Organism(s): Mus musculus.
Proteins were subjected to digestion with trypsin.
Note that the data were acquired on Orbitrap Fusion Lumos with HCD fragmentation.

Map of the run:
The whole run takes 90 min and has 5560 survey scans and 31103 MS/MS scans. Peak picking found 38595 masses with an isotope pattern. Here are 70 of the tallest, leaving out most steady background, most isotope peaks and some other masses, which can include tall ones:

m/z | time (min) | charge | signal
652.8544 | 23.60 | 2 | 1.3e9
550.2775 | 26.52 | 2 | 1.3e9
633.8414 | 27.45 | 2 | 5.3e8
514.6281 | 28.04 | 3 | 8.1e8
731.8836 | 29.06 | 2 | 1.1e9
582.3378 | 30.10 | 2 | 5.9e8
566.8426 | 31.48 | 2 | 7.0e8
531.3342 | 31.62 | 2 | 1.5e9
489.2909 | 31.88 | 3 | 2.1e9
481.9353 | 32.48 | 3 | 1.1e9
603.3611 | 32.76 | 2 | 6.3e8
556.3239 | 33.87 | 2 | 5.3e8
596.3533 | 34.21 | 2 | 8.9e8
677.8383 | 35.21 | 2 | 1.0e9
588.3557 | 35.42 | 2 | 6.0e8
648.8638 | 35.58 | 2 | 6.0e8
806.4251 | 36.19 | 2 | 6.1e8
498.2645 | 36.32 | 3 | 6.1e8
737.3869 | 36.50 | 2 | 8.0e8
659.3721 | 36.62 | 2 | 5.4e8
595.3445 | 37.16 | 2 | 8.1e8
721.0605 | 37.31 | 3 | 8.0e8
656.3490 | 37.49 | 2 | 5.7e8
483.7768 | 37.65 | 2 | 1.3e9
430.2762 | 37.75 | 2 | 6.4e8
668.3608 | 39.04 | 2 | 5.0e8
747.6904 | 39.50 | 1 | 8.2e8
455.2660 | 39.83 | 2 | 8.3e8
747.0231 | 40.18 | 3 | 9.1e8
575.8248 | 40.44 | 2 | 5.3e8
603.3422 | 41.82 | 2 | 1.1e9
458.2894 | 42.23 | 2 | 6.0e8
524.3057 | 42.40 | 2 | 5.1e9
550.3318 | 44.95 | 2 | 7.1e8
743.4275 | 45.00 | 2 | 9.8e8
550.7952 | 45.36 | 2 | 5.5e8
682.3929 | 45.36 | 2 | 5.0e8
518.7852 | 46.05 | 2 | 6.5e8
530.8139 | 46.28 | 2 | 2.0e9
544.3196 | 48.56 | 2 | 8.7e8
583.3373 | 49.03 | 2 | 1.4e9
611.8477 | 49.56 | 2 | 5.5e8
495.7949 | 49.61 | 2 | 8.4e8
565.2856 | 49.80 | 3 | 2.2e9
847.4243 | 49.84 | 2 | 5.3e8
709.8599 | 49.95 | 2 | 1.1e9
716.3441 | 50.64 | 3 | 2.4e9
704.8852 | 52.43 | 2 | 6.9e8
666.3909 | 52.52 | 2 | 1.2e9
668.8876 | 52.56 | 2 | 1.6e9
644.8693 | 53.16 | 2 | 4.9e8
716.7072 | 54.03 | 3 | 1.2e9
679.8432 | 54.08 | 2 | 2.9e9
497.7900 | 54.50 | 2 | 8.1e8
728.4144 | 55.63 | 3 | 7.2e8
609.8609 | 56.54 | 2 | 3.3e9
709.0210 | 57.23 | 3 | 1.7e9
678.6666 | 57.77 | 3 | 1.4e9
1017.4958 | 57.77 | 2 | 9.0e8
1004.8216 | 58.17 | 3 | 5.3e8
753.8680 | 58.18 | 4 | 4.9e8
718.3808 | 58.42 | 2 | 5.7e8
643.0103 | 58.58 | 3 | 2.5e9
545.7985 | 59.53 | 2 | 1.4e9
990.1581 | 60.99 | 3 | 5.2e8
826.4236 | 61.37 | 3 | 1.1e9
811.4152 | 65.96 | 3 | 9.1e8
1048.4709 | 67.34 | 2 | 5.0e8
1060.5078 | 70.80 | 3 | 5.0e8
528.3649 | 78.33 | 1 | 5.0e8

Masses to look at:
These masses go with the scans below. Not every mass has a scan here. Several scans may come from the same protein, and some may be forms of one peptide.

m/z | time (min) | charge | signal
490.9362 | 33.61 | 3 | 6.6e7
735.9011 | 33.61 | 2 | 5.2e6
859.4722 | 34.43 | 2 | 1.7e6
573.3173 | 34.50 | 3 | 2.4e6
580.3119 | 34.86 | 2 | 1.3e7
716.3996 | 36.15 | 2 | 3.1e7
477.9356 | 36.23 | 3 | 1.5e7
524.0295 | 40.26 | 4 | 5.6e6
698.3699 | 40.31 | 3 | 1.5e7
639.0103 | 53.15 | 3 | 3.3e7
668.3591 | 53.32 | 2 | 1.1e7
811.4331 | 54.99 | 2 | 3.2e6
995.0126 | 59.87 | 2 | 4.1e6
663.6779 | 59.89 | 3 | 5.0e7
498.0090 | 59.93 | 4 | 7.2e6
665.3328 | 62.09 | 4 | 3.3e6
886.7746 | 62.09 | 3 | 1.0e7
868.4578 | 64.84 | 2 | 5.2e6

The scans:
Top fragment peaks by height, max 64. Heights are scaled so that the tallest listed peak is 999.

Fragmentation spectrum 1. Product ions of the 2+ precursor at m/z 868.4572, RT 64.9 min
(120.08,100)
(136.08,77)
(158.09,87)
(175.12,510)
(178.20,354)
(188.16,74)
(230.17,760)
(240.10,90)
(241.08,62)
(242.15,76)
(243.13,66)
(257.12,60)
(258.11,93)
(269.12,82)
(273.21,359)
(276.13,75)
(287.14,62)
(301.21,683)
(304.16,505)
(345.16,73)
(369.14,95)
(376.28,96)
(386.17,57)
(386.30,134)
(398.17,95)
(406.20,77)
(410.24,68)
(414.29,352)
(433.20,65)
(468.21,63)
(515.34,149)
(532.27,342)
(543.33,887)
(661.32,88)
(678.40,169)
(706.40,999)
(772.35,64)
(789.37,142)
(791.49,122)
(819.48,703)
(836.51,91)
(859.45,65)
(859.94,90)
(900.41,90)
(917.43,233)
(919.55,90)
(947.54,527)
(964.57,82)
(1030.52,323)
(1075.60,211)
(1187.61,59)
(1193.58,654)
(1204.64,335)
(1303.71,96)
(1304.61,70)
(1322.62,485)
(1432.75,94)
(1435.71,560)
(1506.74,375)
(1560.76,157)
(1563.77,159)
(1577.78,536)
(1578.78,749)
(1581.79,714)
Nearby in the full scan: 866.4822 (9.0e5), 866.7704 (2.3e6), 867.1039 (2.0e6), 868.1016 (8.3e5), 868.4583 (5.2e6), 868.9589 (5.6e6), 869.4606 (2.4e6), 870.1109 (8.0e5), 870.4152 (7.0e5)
Fragment matches: imm Y at 136.08; y1-NH3 at 158.09; y1 at 175.12; whole tag at 230.17; int(QE-H2O) at 240.10; int(LQ) at 242.15; int(LE) at 243.13; int(QQ) at 257.12; int(QE) at 258.11; a1 at 273.21; y2-NH3 at 287.14; b1 at 301.21; y2 at 304.16; int(QQE) at 386.17; a2 at 386.30; int(LEY) at 406.20; b2 at 414.29; y3 at 433.20; a3 at 515.34; y4 at 532.27; b3 at 543.33; y5 at 661.32; a4 at 678.40; b4 at 706.40; y6-NH3 at 772.35; y6 at 789.37; a5 at 791.49; b5 at 819.48; parent-H2O^2 at 859.45; parent-NH3^2 at 859.94; y7-NH3 at 900.41; y7 at 917.43; a6 at 919.55; b6 at 947.54; y8 at 1030.52; b7 at 1075.60; b8-NH3 at 1187.61; y9 at 1193.58; b8 at 1204.64; b9 at 1303.71; y10-H2O at 1304.61; y10 at 1322.62; b10 at 1432.75; y11 at 1435.71
Sequence: (+229.16)-ALEYLQQEVEER (0.99)
Source protein: Spliceosome associated factor 3, U4/U6 recycling protein (Sart3, Q9JLI8)

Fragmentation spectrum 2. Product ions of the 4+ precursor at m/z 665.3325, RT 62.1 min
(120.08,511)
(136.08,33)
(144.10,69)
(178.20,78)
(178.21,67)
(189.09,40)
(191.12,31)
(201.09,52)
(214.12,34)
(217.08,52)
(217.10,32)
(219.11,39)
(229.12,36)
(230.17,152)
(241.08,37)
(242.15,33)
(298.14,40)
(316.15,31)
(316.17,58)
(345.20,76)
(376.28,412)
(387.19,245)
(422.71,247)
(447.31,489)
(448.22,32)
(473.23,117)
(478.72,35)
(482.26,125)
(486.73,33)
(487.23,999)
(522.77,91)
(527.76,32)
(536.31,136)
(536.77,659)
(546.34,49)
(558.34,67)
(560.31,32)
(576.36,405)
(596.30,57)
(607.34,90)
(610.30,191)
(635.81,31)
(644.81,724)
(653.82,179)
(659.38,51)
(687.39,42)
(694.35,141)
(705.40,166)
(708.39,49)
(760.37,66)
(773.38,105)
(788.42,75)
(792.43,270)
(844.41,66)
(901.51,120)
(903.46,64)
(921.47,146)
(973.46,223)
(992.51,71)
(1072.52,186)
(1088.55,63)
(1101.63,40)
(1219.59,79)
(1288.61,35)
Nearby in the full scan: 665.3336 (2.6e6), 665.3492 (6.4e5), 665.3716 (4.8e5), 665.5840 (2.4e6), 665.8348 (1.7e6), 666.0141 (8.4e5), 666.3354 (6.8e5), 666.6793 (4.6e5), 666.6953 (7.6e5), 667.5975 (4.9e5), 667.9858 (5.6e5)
Fragment matches: imm F at 120.08; imm Y at 136.08; int(ES-CO) at 189.09; int(FA-CO) at 191.12; int(AE) at 201.09; int(VN) at 214.12; int(ES) at 217.08; int(FA) at 219.11; int(EV) at 229.12; whole tag at 230.17; b1 at 345.20; y1 at 376.28; b4^2 at 387.19; b5^2 at 422.71; y2 at 447.31; int(FSVN) at 448.22; b6-NH3^2 at 478.72; b2 at 482.26; b6^2 at 487.23; b7-H2O^2 at 527.76; b7^2 at 536.77; y3-H2O at 558.34; y3 at 576.36; b8^2 at 610.30; b9-H2O^2 at 644.81; b9^2 at 653.82; y4-H2O at 687.39; b10-H2O^2 at 694.35; y4 at 705.40; b11^2 at 760.37; b4 at 773.38; y5 at 792.43; b5 at 844.41; y6-H2O at 903.46; y6 at 921.47; b6 at 973.46; y7 at 992.51; b7 at 1072.52; b8 at 1219.59; b9-H2O at 1288.61
Sequence: (+229.16)-N(+0.98)HYQAEVFSVNFAESEEAK(+229.16) (0.99)
Source protein: Alpha-1-antitrypsin 1-4 (Serpina1d, Q00897) (or a close relative)

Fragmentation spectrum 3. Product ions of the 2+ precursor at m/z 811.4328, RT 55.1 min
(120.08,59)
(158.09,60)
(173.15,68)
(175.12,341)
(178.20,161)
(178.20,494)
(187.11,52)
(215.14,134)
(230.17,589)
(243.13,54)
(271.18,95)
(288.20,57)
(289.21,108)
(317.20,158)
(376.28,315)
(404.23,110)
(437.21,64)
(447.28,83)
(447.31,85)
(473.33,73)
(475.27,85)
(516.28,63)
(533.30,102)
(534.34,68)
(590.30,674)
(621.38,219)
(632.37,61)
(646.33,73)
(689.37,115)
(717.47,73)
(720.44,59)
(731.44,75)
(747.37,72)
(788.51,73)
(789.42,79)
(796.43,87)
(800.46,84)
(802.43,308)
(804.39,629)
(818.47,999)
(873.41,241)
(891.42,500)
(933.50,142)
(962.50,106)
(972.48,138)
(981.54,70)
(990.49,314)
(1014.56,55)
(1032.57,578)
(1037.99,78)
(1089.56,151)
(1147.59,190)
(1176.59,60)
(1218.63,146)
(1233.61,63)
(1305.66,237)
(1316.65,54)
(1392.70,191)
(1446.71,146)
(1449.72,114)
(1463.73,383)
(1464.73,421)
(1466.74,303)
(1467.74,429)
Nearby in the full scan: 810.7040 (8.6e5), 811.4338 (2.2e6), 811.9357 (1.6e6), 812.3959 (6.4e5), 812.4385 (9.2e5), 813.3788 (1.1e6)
Fragment matches: y1-NH3 at 158.09; y1 at 175.12; int(SV) at 187.11; int(TL) at 215.14; whole tag at 230.17; y2-NH3 at 271.18; y2 at 288.20; a1 at 289.21; b1 at 317.20; b2 at 404.23; a3 at 447.28; b3 at 475.27; y5-NH3 at 516.28; y5 at 533.30; b4 at 590.30; y6 at 632.37; b5 at 689.37; y7 at 731.44; y8-H2O at 800.46; parent-H2O^2 at 802.43; b6 at 804.39; y8 at 818.47; b7-H2O at 873.41; b7 at 891.42; y9 at 933.50; a8 at 962.50; b8-H2O at 972.48; b8 at 990.49; y10-H2O at 1014.56; y10 at 1032.57; b9 at 1089.56; y11 at 1147.59; b10 at 1176.59; y12 at 1218.63; b11 at 1233.61; y13 at 1305.66; b12-H2O at 1316.65
Sequence: (+229.16)-SSADVDSVVSGTLR (0.99)
Source protein: Delta-1-pyrroline-5-carboxylate dehydrogenase, mitochondrial (Aldh4a1, Q8CHT0)

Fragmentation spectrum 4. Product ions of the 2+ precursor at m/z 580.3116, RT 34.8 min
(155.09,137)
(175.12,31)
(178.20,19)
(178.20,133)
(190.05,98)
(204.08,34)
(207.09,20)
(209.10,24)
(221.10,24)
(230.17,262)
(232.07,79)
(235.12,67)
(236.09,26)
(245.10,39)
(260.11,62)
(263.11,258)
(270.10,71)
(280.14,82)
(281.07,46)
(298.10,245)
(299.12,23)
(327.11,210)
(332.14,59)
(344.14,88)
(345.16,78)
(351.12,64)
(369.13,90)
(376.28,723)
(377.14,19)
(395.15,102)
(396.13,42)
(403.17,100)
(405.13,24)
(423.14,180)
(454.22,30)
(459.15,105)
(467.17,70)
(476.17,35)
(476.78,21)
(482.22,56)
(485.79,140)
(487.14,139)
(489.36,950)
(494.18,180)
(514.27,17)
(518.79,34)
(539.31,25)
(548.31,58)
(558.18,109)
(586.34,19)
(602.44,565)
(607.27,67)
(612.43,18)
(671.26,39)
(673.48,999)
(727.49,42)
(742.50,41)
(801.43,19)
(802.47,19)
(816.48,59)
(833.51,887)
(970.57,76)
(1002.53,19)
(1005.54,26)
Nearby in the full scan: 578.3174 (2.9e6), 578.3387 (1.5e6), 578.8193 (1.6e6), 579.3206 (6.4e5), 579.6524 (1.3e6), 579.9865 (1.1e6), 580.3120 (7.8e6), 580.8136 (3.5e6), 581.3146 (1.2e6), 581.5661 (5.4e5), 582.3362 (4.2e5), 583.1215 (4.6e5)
Fragment matches: b1 at 190.05; int(C(+57.02)A-CO) at 204.08; whole tag at 230.17; int(C(+57.02)A) at 232.07; b2-CH4SO at 263.11; int(HC(+57.02)-CO) at 270.10; int(HC(+57.02)) at 298.10; a2 at 299.12; b2 at 327.11; int(C(+57.02)AI) at 345.16; int(HC(+57.02)A) at 369.13; y1 at 376.28; b3-CH4SO at 423.14; a3 at 459.15; int(HC(+57.02)AI) at 482.22; y6^2 at 485.79; b3 at 487.14; y2 at 489.36; b4-CH4SO at 494.18; parent-CH4SO^2 at 548.31; b4 at 558.18; y3 at 602.44; b5-CH4SO at 607.27; b5 at 671.26; y4 at 673.48; y5-NH3 at 816.48; y5 at 833.51; y6 at 970.57
Sequence: (+42.01)-M(+15.99)HC(+57.02)AILK(+229.16) (0.99)
Source protein: Gamma-butyrobetaine dioxygenase (Bbox1, Q924Y0)

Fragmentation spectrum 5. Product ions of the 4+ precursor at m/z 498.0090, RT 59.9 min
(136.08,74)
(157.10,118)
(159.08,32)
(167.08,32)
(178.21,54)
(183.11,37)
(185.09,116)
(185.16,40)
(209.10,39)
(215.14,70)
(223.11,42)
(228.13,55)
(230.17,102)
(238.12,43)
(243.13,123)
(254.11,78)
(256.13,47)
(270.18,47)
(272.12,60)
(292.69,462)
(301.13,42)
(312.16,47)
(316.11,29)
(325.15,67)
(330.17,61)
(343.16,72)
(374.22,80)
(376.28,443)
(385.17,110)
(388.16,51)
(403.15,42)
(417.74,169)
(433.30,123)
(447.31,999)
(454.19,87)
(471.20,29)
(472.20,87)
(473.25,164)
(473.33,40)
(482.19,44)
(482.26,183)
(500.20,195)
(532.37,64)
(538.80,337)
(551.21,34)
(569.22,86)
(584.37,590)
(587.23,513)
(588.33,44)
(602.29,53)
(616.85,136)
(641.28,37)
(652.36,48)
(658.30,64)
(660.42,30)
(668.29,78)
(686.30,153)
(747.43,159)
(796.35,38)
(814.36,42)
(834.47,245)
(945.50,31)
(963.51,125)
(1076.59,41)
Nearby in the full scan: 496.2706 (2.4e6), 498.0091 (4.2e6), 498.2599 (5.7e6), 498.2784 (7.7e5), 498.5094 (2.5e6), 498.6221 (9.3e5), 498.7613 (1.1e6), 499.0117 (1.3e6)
Fragment matches: imm Y at 136.08; a2 at 157.10; int(SA) at 159.08; b2-H2O at 167.08; b2 at 185.09; int(HA) at 209.10; int(LE-CO) at 215.14; int(VAG) at 228.13; whole tag at 230.17; int(PSA-H2O) at 238.12; int(LE) at 243.13; b3-H2O at 254.11; int(PSA) at 256.13; int(GVL) at 270.18; b3 at 272.12; y3^2 at 292.69; int(YH) at 301.13; int(LES-H2O) at 312.16; int(AED) at 316.11; b4-H2O at 325.15; int(LES) at 330.17; b4 at 343.16; y4^2 at 374.22; y1 at 376.28; int(PSAE) at 385.17; int(SYH) at 388.16; int(SAED) at 403.15; y5^2 at 417.74; y2 at 447.31; b5-H2O at 454.19; b5 at 472.20; y6-H2O^2 at 473.25; y6^2 at 482.26; int(PSAED) at 500.20; y7^2 at 538.80; b6-H2O at 569.22; y3 at 584.37; b6 at 587.23; y8^2 at 588.33; y9^2 at 616.85; y10^2 at 652.36; a7 at 658.30; b7-H2O at 668.29; b7 at 686.30; y4 at 747.43; b9-H2O at 796.35; b9 at 814.36; y5 at 834.47; y6-H2O at 945.50; y6 at 963.51; y7 at 1076.59
Sequence: SPSAEDVAGVLESYHAK(+229.16) (0.99)
Source protein: 3-hydroxyisobutyryl-CoA hydrolase, mitochondrial (Hibch, Q8QZS1)

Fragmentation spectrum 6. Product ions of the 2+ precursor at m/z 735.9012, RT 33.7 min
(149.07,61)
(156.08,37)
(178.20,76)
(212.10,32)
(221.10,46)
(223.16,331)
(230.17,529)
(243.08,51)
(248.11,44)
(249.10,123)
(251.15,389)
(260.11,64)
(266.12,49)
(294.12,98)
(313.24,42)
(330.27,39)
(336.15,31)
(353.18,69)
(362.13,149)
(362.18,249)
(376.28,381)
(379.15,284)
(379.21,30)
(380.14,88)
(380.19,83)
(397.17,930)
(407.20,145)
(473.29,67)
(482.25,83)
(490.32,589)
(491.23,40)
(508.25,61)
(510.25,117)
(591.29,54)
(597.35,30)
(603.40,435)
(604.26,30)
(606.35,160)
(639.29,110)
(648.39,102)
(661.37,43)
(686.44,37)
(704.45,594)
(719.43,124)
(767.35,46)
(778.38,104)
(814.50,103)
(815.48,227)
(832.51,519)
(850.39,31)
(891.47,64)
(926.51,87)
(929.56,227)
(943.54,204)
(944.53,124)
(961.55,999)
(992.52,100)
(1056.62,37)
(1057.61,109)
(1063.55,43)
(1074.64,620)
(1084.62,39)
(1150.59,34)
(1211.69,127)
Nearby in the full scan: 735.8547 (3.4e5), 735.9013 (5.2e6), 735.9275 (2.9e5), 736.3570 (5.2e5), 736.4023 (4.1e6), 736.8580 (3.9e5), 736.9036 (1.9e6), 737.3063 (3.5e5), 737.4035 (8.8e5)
Fragment matches: int(HL-CO) at 223.16; whole tag at 230.17; b2-NH3 at 243.08; int(HL) at 251.15; b2 at 260.11; int(QH) at 266.12; int(HLE-H2O) at 362.18; y1 at 376.28; b3-H2O at 379.15; int(QHL) at 379.21; b3-NH3 at 380.14; int(HLE) at 380.19; b3 at 397.17; y2-NH3 at 473.29; a4 at 482.25; y2 at 490.32; int(QHLE) at 508.25; b4 at 510.25; y8-H2O^2 at 597.35; y3 at 603.40; y8^2 at 606.35; b5 at 639.29; y9-H2O^2 at 661.37; y4-H2O at 686.44; y4 at 704.45; b6 at 767.35; y5-H2O at 814.50; y5-NH3 at 815.48; y5 at 832.51; b7-H2O at 850.39; y6-H2O at 943.54; y6-NH3 at 944.53; y6 at 961.55; y7-H2O at 1056.62; y7-NH3 at 1057.61; y7 at 1074.64; y8 at 1211.69
Sequence: MQHLEQTLNK(+229.16) (0.99)
Source protein: Alpha-1-antitrypsin 1-4 (Serpina1d, Q00897) (or a close relative)

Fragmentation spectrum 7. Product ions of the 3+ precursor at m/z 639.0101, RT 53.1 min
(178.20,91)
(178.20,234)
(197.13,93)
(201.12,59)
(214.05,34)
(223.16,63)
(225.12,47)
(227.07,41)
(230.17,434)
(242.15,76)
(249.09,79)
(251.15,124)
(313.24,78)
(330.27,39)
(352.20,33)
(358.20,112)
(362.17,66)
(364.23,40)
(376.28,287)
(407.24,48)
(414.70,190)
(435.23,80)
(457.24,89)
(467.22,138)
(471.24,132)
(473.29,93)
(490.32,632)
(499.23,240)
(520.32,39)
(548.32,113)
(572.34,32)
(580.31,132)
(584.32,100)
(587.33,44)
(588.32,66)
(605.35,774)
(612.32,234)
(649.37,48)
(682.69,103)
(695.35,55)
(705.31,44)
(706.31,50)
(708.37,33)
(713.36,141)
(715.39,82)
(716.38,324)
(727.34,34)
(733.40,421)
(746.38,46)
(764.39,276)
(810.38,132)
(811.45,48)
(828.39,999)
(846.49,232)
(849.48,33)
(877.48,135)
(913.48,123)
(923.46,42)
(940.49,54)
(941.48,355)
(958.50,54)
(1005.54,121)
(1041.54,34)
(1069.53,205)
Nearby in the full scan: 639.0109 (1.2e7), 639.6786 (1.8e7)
Fragment matches: int(LH-CO) at 223.16; whole tag at 230.17; int(IQ) at 242.15; b2 at 249.09; int(LH) at 251.15; int(HLT) at 352.20; y4-H2O^2 at 358.20; b3 at 362.17; int(LHL) at 364.23; y1 at 376.28; b7^2 at 414.70; b4-CH4SO at 435.23; int(HLTD) at 467.22; b8^2 at 471.24; y2-NH3 at 473.29; y2 at 490.32; b4 at 499.23; b5-CH4SO at 548.32; a5 at 584.32; y3-H2O at 587.33; y3-NH3 at 588.32; y3 at 605.35; b5 at 612.32; b6-CH4SO at 649.37; b6-H2O at 695.35; b6 at 713.36; y4-H2O at 715.39; y4-NH3 at 716.38; y4 at 733.40; b7-CH4SO at 764.39; b7-H2O at 810.38; b7 at 828.39; y5 at 846.49; b8-CH4SO at 877.48; a8 at 913.48; b8-H2O at 923.46; b8 at 941.48; b9-CH4SO at 1005.54; a9 at 1041.54; b9 at 1069.53
Sequence: TM(+15.99)LHLTDIQLQDNK(+229.16) (0.99)
Source protein: Phosphatidylinositol-3-phosphatase SAC1 (Sacm1l, Q9EP69)

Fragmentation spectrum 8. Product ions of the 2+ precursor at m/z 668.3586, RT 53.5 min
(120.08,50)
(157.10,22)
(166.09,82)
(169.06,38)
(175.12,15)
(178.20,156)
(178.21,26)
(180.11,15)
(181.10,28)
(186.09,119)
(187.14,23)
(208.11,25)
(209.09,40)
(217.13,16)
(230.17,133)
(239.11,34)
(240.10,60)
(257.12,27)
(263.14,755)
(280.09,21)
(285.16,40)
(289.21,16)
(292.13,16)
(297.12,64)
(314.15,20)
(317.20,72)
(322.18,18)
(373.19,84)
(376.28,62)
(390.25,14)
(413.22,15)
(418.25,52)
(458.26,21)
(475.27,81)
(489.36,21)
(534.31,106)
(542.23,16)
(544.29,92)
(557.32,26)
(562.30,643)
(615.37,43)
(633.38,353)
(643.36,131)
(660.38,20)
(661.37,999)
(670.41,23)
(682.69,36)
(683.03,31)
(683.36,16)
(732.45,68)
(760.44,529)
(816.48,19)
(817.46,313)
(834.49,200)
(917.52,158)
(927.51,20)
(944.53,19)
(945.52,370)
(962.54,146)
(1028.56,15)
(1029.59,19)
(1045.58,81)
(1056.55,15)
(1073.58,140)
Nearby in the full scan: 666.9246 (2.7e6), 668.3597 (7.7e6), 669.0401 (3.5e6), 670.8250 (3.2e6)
Fragment matches: imm F at 120.08; int(VG) at 157.10; y1 at 166.09; int(GQ) at 186.09; whole tag at 230.17; int(QQ) at 257.12; y2 at 263.14; int(VGQ) at 285.16; a1 at 289.21; int(GQQ) at 314.15; b1 at 317.20; y3-H2O at 373.19; a2 at 390.25; int(VGQQ) at 413.22; b2 at 418.25; b3 at 475.27; a4 at 534.31; b4-H2O at 544.29; b4 at 562.30; a5 at 633.38; b5-H2O at 643.36; b5 at 661.37; a6 at 732.45; b6 at 760.44; b7 at 817.46; a8 at 917.52; b8-H2O at 927.51; b8 at 945.52; a9 at 1045.58; b9-NH3 at 1056.55; b9 at 1073.58
Sequence: (+229.16)-STGSVVGQQPF (0.99)
Source protein: Delta-1-pyrroline-5-carboxylate dehydrogenase, mitochondrial (Aldh4a1, Q8CHT0)

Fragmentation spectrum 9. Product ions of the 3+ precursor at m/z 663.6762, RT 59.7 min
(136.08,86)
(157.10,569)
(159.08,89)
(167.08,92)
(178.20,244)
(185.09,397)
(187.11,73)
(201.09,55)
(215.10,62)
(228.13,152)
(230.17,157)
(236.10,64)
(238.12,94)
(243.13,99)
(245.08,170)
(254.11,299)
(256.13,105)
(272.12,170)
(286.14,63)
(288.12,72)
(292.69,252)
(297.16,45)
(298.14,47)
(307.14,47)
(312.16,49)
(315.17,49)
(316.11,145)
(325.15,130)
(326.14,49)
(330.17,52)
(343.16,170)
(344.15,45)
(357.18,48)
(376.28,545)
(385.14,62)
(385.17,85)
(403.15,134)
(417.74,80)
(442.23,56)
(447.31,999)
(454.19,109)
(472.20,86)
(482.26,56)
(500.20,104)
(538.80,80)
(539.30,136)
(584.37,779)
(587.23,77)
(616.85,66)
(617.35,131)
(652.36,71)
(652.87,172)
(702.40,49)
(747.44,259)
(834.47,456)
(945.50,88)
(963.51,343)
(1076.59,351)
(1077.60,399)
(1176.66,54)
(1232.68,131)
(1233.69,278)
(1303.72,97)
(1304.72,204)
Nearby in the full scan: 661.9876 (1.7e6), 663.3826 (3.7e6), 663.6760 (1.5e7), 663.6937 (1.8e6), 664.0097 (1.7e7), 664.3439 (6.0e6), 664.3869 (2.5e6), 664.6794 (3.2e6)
The same neutral mass as scan 5, in a different charge state and at about the same time. The peaks in common include that scan's y5, y5^2, y6, y6^2, y7, y7^2, y9^2 and y10^2.
Fragment matches: imm Y at 136.08; a2 at 157.10; int(SA) at 159.08; b2-H2O at 167.08; b2 at 185.09; int(DV-CO) at 187.11; int(AE) at 201.09; int(DV) at 215.10; int(VAG) at 228.13; whole tag at 230.17; int(PSA-H2O) at 238.12; int(LE) at 243.13; int(ED) at 245.08; b3-H2O at 254.11; int(PSA) at 256.13; b3 at 272.12; int(DVA) at 286.14; int(SAE) at 288.12; y3^2 at 292.69; int(LES-H2O) at 312.16; a4 at 315.17; int(AED) at 316.11; b4-H2O at 325.15; int(EDV-H2O) at 326.14; int(LES) at 330.17; b4 at 343.16; int(EDV) at 344.15; y1 at 376.28; int(PSAE) at 385.17; int(SAED) at 403.15; y5^2 at 417.74; y2 at 447.31; b5-H2O at 454.19; b5 at 472.20; y6^2 at 482.26; int(PSAED) at 500.20; y7^2 at 538.80; y3 at 584.37; b6 at 587.23; y9^2 at 616.85; y10^2 at 652.36; y4 at 747.44; y5 at 834.47; y6-H2O at 945.50; y6 at 963.51; y7 at 1076.59; y7 M+1 at 1077.60; y9 at 1232.68; y10 at 1303.72
Sequence: SPSAEDVAGVLESYHAK(+229.16) (0.99)
Source protein: 3-hydroxyisobutyryl-CoA hydrolase, mitochondrial (Hibch, Q8QZS1)

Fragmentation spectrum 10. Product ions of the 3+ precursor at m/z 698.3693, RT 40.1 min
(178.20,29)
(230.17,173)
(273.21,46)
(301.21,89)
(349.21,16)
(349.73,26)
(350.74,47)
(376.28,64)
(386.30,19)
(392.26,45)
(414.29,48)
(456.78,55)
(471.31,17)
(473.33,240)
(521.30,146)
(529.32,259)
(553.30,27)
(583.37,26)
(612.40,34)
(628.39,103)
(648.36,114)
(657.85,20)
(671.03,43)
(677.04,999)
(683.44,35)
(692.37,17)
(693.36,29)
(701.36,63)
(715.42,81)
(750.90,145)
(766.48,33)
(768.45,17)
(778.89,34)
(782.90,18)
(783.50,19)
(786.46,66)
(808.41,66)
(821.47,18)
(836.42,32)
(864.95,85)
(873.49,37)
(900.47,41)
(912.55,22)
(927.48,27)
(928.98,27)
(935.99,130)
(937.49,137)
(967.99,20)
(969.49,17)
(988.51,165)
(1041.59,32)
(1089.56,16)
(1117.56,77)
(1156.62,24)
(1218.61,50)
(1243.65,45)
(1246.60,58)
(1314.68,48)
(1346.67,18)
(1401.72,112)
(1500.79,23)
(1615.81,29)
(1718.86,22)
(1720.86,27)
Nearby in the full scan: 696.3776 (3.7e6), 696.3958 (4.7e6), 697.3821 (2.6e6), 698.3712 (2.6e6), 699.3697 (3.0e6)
Fragment matches: whole tag at 230.17; a1 at 273.21; b1 at 301.21; y4^2 at 350.74; y1 at 376.28; a2 at 386.30; b2 at 414.29; y2 at 473.33; y7-CH4SO^2 at 521.30; b3 at 529.32; y7^2 at 553.30; y3-NH3 at 612.40; b4 at 628.39; parent-CH4SO^3 at 677.04; y4-NH3 at 683.44; parent-H2O^3 at 692.37; b5 at 715.42; y12-CH4SO^2 at 750.90; b6-H2O at 768.45; y12^2 at 782.90; y5-CH4SO at 783.50; b6 at 786.46; b7 at 873.49; y6-CH4SO at 912.55; b8 at 988.51; y7-CH4SO at 1041.59; a9 at 1089.56; b9 at 1117.56; y8-CH4SO at 1156.62; a10 at 1218.61; y9-CH4SO at 1243.65; b10 at 1246.60; y10-CH4SO at 1314.68; y11-CH4SO at 1401.72; y12-CH4SO at 1500.79; y13-CH4SO at 1615.81
Sequence: (+229.16)-ALDVSASDEEM(+15.99)ARPK(+229.16) (0.99)
Source protein: Acylamino-acid-releasing enzyme (Apeh, Q8R146)

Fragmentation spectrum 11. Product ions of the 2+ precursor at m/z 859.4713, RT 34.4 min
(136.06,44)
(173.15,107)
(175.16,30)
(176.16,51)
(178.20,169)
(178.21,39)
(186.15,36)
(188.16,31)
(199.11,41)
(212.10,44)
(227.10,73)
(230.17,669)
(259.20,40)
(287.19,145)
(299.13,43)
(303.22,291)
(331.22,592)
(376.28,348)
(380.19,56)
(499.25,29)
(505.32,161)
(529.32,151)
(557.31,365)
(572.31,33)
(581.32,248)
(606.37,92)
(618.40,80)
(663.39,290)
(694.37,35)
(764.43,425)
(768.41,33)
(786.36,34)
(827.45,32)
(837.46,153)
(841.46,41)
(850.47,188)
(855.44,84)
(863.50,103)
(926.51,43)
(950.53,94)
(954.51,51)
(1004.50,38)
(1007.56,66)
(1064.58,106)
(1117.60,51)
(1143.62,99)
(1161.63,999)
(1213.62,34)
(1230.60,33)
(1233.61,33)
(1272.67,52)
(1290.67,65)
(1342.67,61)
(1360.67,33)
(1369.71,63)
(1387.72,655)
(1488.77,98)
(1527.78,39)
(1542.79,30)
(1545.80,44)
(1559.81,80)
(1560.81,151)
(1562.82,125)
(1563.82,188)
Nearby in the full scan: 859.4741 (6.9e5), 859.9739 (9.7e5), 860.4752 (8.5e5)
Fragment matches: int(PE-CO) at 199.11; int(PGG) at 212.10; int(PE) at 227.10; whole tag at 230.17; int(PGGS) at 299.13; a1 at 303.22; b1 at 331.22; y1 at 376.28; int(PGGSVT) at 499.25; y2 at 505.32; a3 at 529.32; b3 at 557.31; y10-H2O^2 at 572.31; y10^2 at 581.32; y3 at 606.37; y4 at 663.39; y12^2 at 694.37; y5 at 764.43; b6 at 768.41; a7 at 827.45; parent-H2O^2 at 850.47; b7 at 855.44; y6 at 863.50; a8 at 926.51; y7 at 950.53; b8 at 954.51; y8 at 1007.56; y9 at 1064.58; y10-H2O at 1143.62; y10 at 1161.63; b11 at 1213.62; y11-H2O at 1272.67; y11 at 1290.67; b12 at 1342.67; y12-H2O at 1369.71; y12 at 1387.72
Sequence: (+229.16)-TPEPGGSVTGTEK(+229.16) (0.99)
Source protein: Protein FAM210B, mitochondrial (Fam210b, Q9D8B6)

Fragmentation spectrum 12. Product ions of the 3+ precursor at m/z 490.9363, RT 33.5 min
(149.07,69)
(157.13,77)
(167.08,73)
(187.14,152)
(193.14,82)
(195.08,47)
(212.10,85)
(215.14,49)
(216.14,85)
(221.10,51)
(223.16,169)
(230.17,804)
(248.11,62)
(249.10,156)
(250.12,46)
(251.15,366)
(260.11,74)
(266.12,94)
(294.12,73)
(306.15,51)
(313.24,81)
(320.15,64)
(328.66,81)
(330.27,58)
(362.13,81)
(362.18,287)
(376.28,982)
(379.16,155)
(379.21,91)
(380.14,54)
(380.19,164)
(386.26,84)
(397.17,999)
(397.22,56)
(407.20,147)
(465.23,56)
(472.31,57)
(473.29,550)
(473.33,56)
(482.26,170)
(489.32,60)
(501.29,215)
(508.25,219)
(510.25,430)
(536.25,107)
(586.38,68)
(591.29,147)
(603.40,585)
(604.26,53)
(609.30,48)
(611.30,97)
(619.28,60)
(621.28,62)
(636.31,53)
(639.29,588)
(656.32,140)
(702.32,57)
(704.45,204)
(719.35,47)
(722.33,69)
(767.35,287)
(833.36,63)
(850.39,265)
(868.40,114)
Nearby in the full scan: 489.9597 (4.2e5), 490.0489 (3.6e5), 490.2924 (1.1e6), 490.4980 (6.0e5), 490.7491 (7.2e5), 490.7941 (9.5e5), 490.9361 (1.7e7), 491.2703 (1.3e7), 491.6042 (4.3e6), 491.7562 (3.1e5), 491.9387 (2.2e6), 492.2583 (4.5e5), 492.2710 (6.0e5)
The same neutral mass as scan 6, in a different charge state and at about the same time. The peaks in common include scan 6's b2, b3, b4, b5, b6, y1, y3 and y4.
Fragment matches: int(TL-CO) at 187.14; int(TL) at 215.14; int(HL-CO) at 223.16; whole tag at 230.17; int(HL) at 251.15; b2 at 260.11; int(QH) at 266.12; b5^2 at 320.15; int(HLE-H2O) at 362.18; y1 at 376.28; b3-H2O at 379.16; int(QHL) at 379.21; b3-NH3 at 380.14; int(HLE) at 380.19; b3 at 397.17; y2-H2O at 472.31; y2-NH3 at 473.29; a4 at 482.26; int(QHLE) at 508.25; b4 at 510.25; y3-NH3 at 586.38; y3 at 603.40; a5 at 611.30; b5-H2O at 621.28; b5 at 639.29; y4 at 704.45; b6 at 767.35; b7-H2O at 850.39; b7 at 868.40
Sequence: MQHLEQTLNK(+229.16) (0.99)
Source protein: Alpha-1-antitrypsin 1-4 (Serpina1d, Q00897) (or a close relative)

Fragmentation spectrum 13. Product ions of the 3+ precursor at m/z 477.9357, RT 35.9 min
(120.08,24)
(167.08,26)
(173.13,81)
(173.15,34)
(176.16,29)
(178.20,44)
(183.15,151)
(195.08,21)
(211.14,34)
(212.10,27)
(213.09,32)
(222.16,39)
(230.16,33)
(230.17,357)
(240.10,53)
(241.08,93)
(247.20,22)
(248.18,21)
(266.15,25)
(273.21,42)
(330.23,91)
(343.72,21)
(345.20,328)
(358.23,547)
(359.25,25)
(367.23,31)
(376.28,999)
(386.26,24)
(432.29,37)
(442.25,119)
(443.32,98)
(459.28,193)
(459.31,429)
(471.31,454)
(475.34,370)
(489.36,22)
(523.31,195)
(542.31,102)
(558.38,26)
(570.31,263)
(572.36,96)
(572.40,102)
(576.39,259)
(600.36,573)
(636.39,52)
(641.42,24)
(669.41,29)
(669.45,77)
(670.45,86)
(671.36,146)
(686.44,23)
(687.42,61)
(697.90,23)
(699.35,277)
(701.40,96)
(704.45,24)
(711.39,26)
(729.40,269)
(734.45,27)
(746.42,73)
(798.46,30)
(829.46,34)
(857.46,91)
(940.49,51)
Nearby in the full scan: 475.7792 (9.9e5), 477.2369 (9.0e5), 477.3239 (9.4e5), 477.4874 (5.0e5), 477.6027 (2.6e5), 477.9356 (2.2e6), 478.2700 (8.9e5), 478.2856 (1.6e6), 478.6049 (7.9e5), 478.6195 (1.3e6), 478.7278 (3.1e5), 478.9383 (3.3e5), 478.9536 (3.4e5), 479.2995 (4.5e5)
Fragment matches: whole tag at 230.17; b1 at 345.20; y1-NH3 at 359.25; y4^2 at 367.23; y1 at 376.28; b2 at 442.25; y2-CH4SO at 459.31; y2 at 523.31; a3 at 542.31; b3 at 570.31; y3-CH4SO at 572.40; y3 at 636.39; y4-CH4SO at 669.45; a4 at 671.36; b4 at 699.35
Sequence: (+229.16)-DPQEPIM(+15.99)K(+229.16) (0.99)
Source protein: Delta-1-pyrroline-5-carboxylate dehydrogenase, mitochondrial (Aldh4a1, Q8CHT0)
Looks chimeric with: (+229.16)-QIEEQTVK(+229.16) [z=3] - b2 at 471.31; y2 at 475.34; y3 at 576.39; b3 at 600.36; y4 at 704.45; b4 at 729.40; b5 at 857.46

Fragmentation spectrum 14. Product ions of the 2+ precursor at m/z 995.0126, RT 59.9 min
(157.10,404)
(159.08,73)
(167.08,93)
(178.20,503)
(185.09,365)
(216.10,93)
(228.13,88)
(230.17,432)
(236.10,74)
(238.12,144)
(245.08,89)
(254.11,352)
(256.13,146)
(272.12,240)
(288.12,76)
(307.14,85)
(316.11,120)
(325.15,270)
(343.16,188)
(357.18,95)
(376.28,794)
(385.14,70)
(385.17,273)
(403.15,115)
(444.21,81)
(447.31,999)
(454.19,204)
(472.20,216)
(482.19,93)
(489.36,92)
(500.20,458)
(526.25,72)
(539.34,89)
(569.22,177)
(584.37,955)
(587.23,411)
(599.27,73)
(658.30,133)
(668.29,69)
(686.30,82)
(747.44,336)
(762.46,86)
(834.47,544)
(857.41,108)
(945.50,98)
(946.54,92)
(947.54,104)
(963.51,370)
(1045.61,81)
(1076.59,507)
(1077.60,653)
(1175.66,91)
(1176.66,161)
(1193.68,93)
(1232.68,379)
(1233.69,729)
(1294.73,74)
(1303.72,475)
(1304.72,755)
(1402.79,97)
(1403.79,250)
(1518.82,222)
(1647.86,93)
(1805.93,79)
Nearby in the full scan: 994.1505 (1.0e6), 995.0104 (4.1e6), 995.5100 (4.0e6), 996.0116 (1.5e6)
The same neutral mass as scan 5, at another charge and at about the same time. Recurring here: that scan's b7, y1, y2, y3, y4, y5, y6 and y7.
Fragment matches: a2 at 157.10; int(SA) at 159.08; b2-H2O at 167.08; b2 at 185.09; int(VAG) at 228.13; whole tag at 230.17; int(PSA-H2O) at 238.12; int(ED) at 245.08; b3-H2O at 254.11; int(PSA) at 256.13; b3 at 272.12; int(SAE) at 288.12; int(AED) at 316.11; b4-H2O at 325.15; b4 at 343.16; y1 at 376.28; int(PSAE) at 385.17; int(SAED) at 403.15; a5 at 444.21; y2 at 447.31; b5-H2O at 454.19; b5 at 472.20; int(PSAED) at 500.20; b6-H2O at 569.22; y3 at 584.37; b6 at 587.23; int(PSAEDV) at 599.27; a7 at 658.30; b7-H2O at 668.29; b7 at 686.30; y4 at 747.44; y5 at 834.47; y6-H2O at 945.50; y6 at 963.51; y7 at 1076.59; y7 M+1 at 1077.60; y8 at 1175.66; y9 at 1232.68; y10 at 1303.72; y10 M+1 at 1304.72; y11 at 1402.79
Sequence: SPSAEDVAGVLESYHAK(+229.16) (0.99)
Source protein: 3-hydroxyisobutyryl-CoA hydrolase, mitochondrial (Hibch, Q8QZS1)

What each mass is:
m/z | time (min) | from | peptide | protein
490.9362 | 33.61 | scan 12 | MQHLEQTLNK(+229.16) | Serpina1d (or a close relative)
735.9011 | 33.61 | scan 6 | MQHLEQTLNK(+229.16) | Serpina1d (or a close relative)
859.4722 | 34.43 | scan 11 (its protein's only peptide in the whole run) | (+229.16)-TPEPGGSVTGTEK(+229.16) | Fam210b (rests on one peptide)
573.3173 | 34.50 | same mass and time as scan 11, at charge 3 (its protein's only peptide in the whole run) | (+229.16)-TPEPGGSVTGTEK(+229.16) | Fam210b (rests on one peptide)
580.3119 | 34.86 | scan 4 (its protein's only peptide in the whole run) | (+42.01)-M(+15.99)HC(+57.02)AILK(+229.16) | Bbox1 (rests on one peptide)
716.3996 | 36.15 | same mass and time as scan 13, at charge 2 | (+229.16)-DPQEPIM(+15.99)K(+229.16) | Aldh4a1
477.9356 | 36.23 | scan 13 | (+229.16)-DPQEPIM(+15.99)K(+229.16) | Aldh4a1
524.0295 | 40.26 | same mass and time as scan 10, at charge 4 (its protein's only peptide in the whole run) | (+229.16)-ALDVSASDEEM(+15.99)ARPK(+229.16) | Apeh (rests on one peptide)
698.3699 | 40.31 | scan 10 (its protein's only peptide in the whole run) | (+229.16)-ALDVSASDEEM(+15.99)ARPK(+229.16) | Apeh (rests on one peptide)
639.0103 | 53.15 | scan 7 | TM(+15.99)LHLTDIQLQDNK(+229.16) | Sacm1l
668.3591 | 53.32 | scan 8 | (+229.16)-STGSVVGQQPF | Aldh4a1
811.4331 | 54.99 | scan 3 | (+229.16)-SSADVDSVVSGTLR | Aldh4a1
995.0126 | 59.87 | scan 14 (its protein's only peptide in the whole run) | SPSAEDVAGVLESYHAK(+229.16) | Hibch (rests on one peptide)
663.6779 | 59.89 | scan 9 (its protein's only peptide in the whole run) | SPSAEDVAGVLESYHAK(+229.16) | Hibch (rests on one peptide)
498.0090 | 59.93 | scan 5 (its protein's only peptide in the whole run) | SPSAEDVAGVLESYHAK(+229.16) | Hibch (rests on one peptide)
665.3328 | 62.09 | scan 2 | (+229.16)-N(+0.98)HYQAEVFSVNFAESEEAK(+229.16) | Serpina1d (or a close relative)
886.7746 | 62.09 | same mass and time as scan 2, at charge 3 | (+229.16)-N(+0.98)HYQAEVFSVNFAESEEAK(+229.16) | Serpina1d (or a close relative)
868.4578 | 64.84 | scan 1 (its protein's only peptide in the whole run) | (+229.16)-ALEYLQQEVEER | Sart3 (rests on one peptide)

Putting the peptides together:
- Scans 2, 6 and 12: 2 peptides of Alpha-1-antitrypsin 1-4 (Serpina1d, Q00897). These scans cover residues 154-172 and 278-287 of its 413 residues. Each could also come from a close relative.
- Scans 3, 8 and 13: 3 peptides of Delta-1-pyrroline-5-carboxylate dehydrogenase, mitochondrial (Aldh4a1, Q8CHT0). These scans cover residues 324-337, 437-444 and 509-519 of its 562 residues.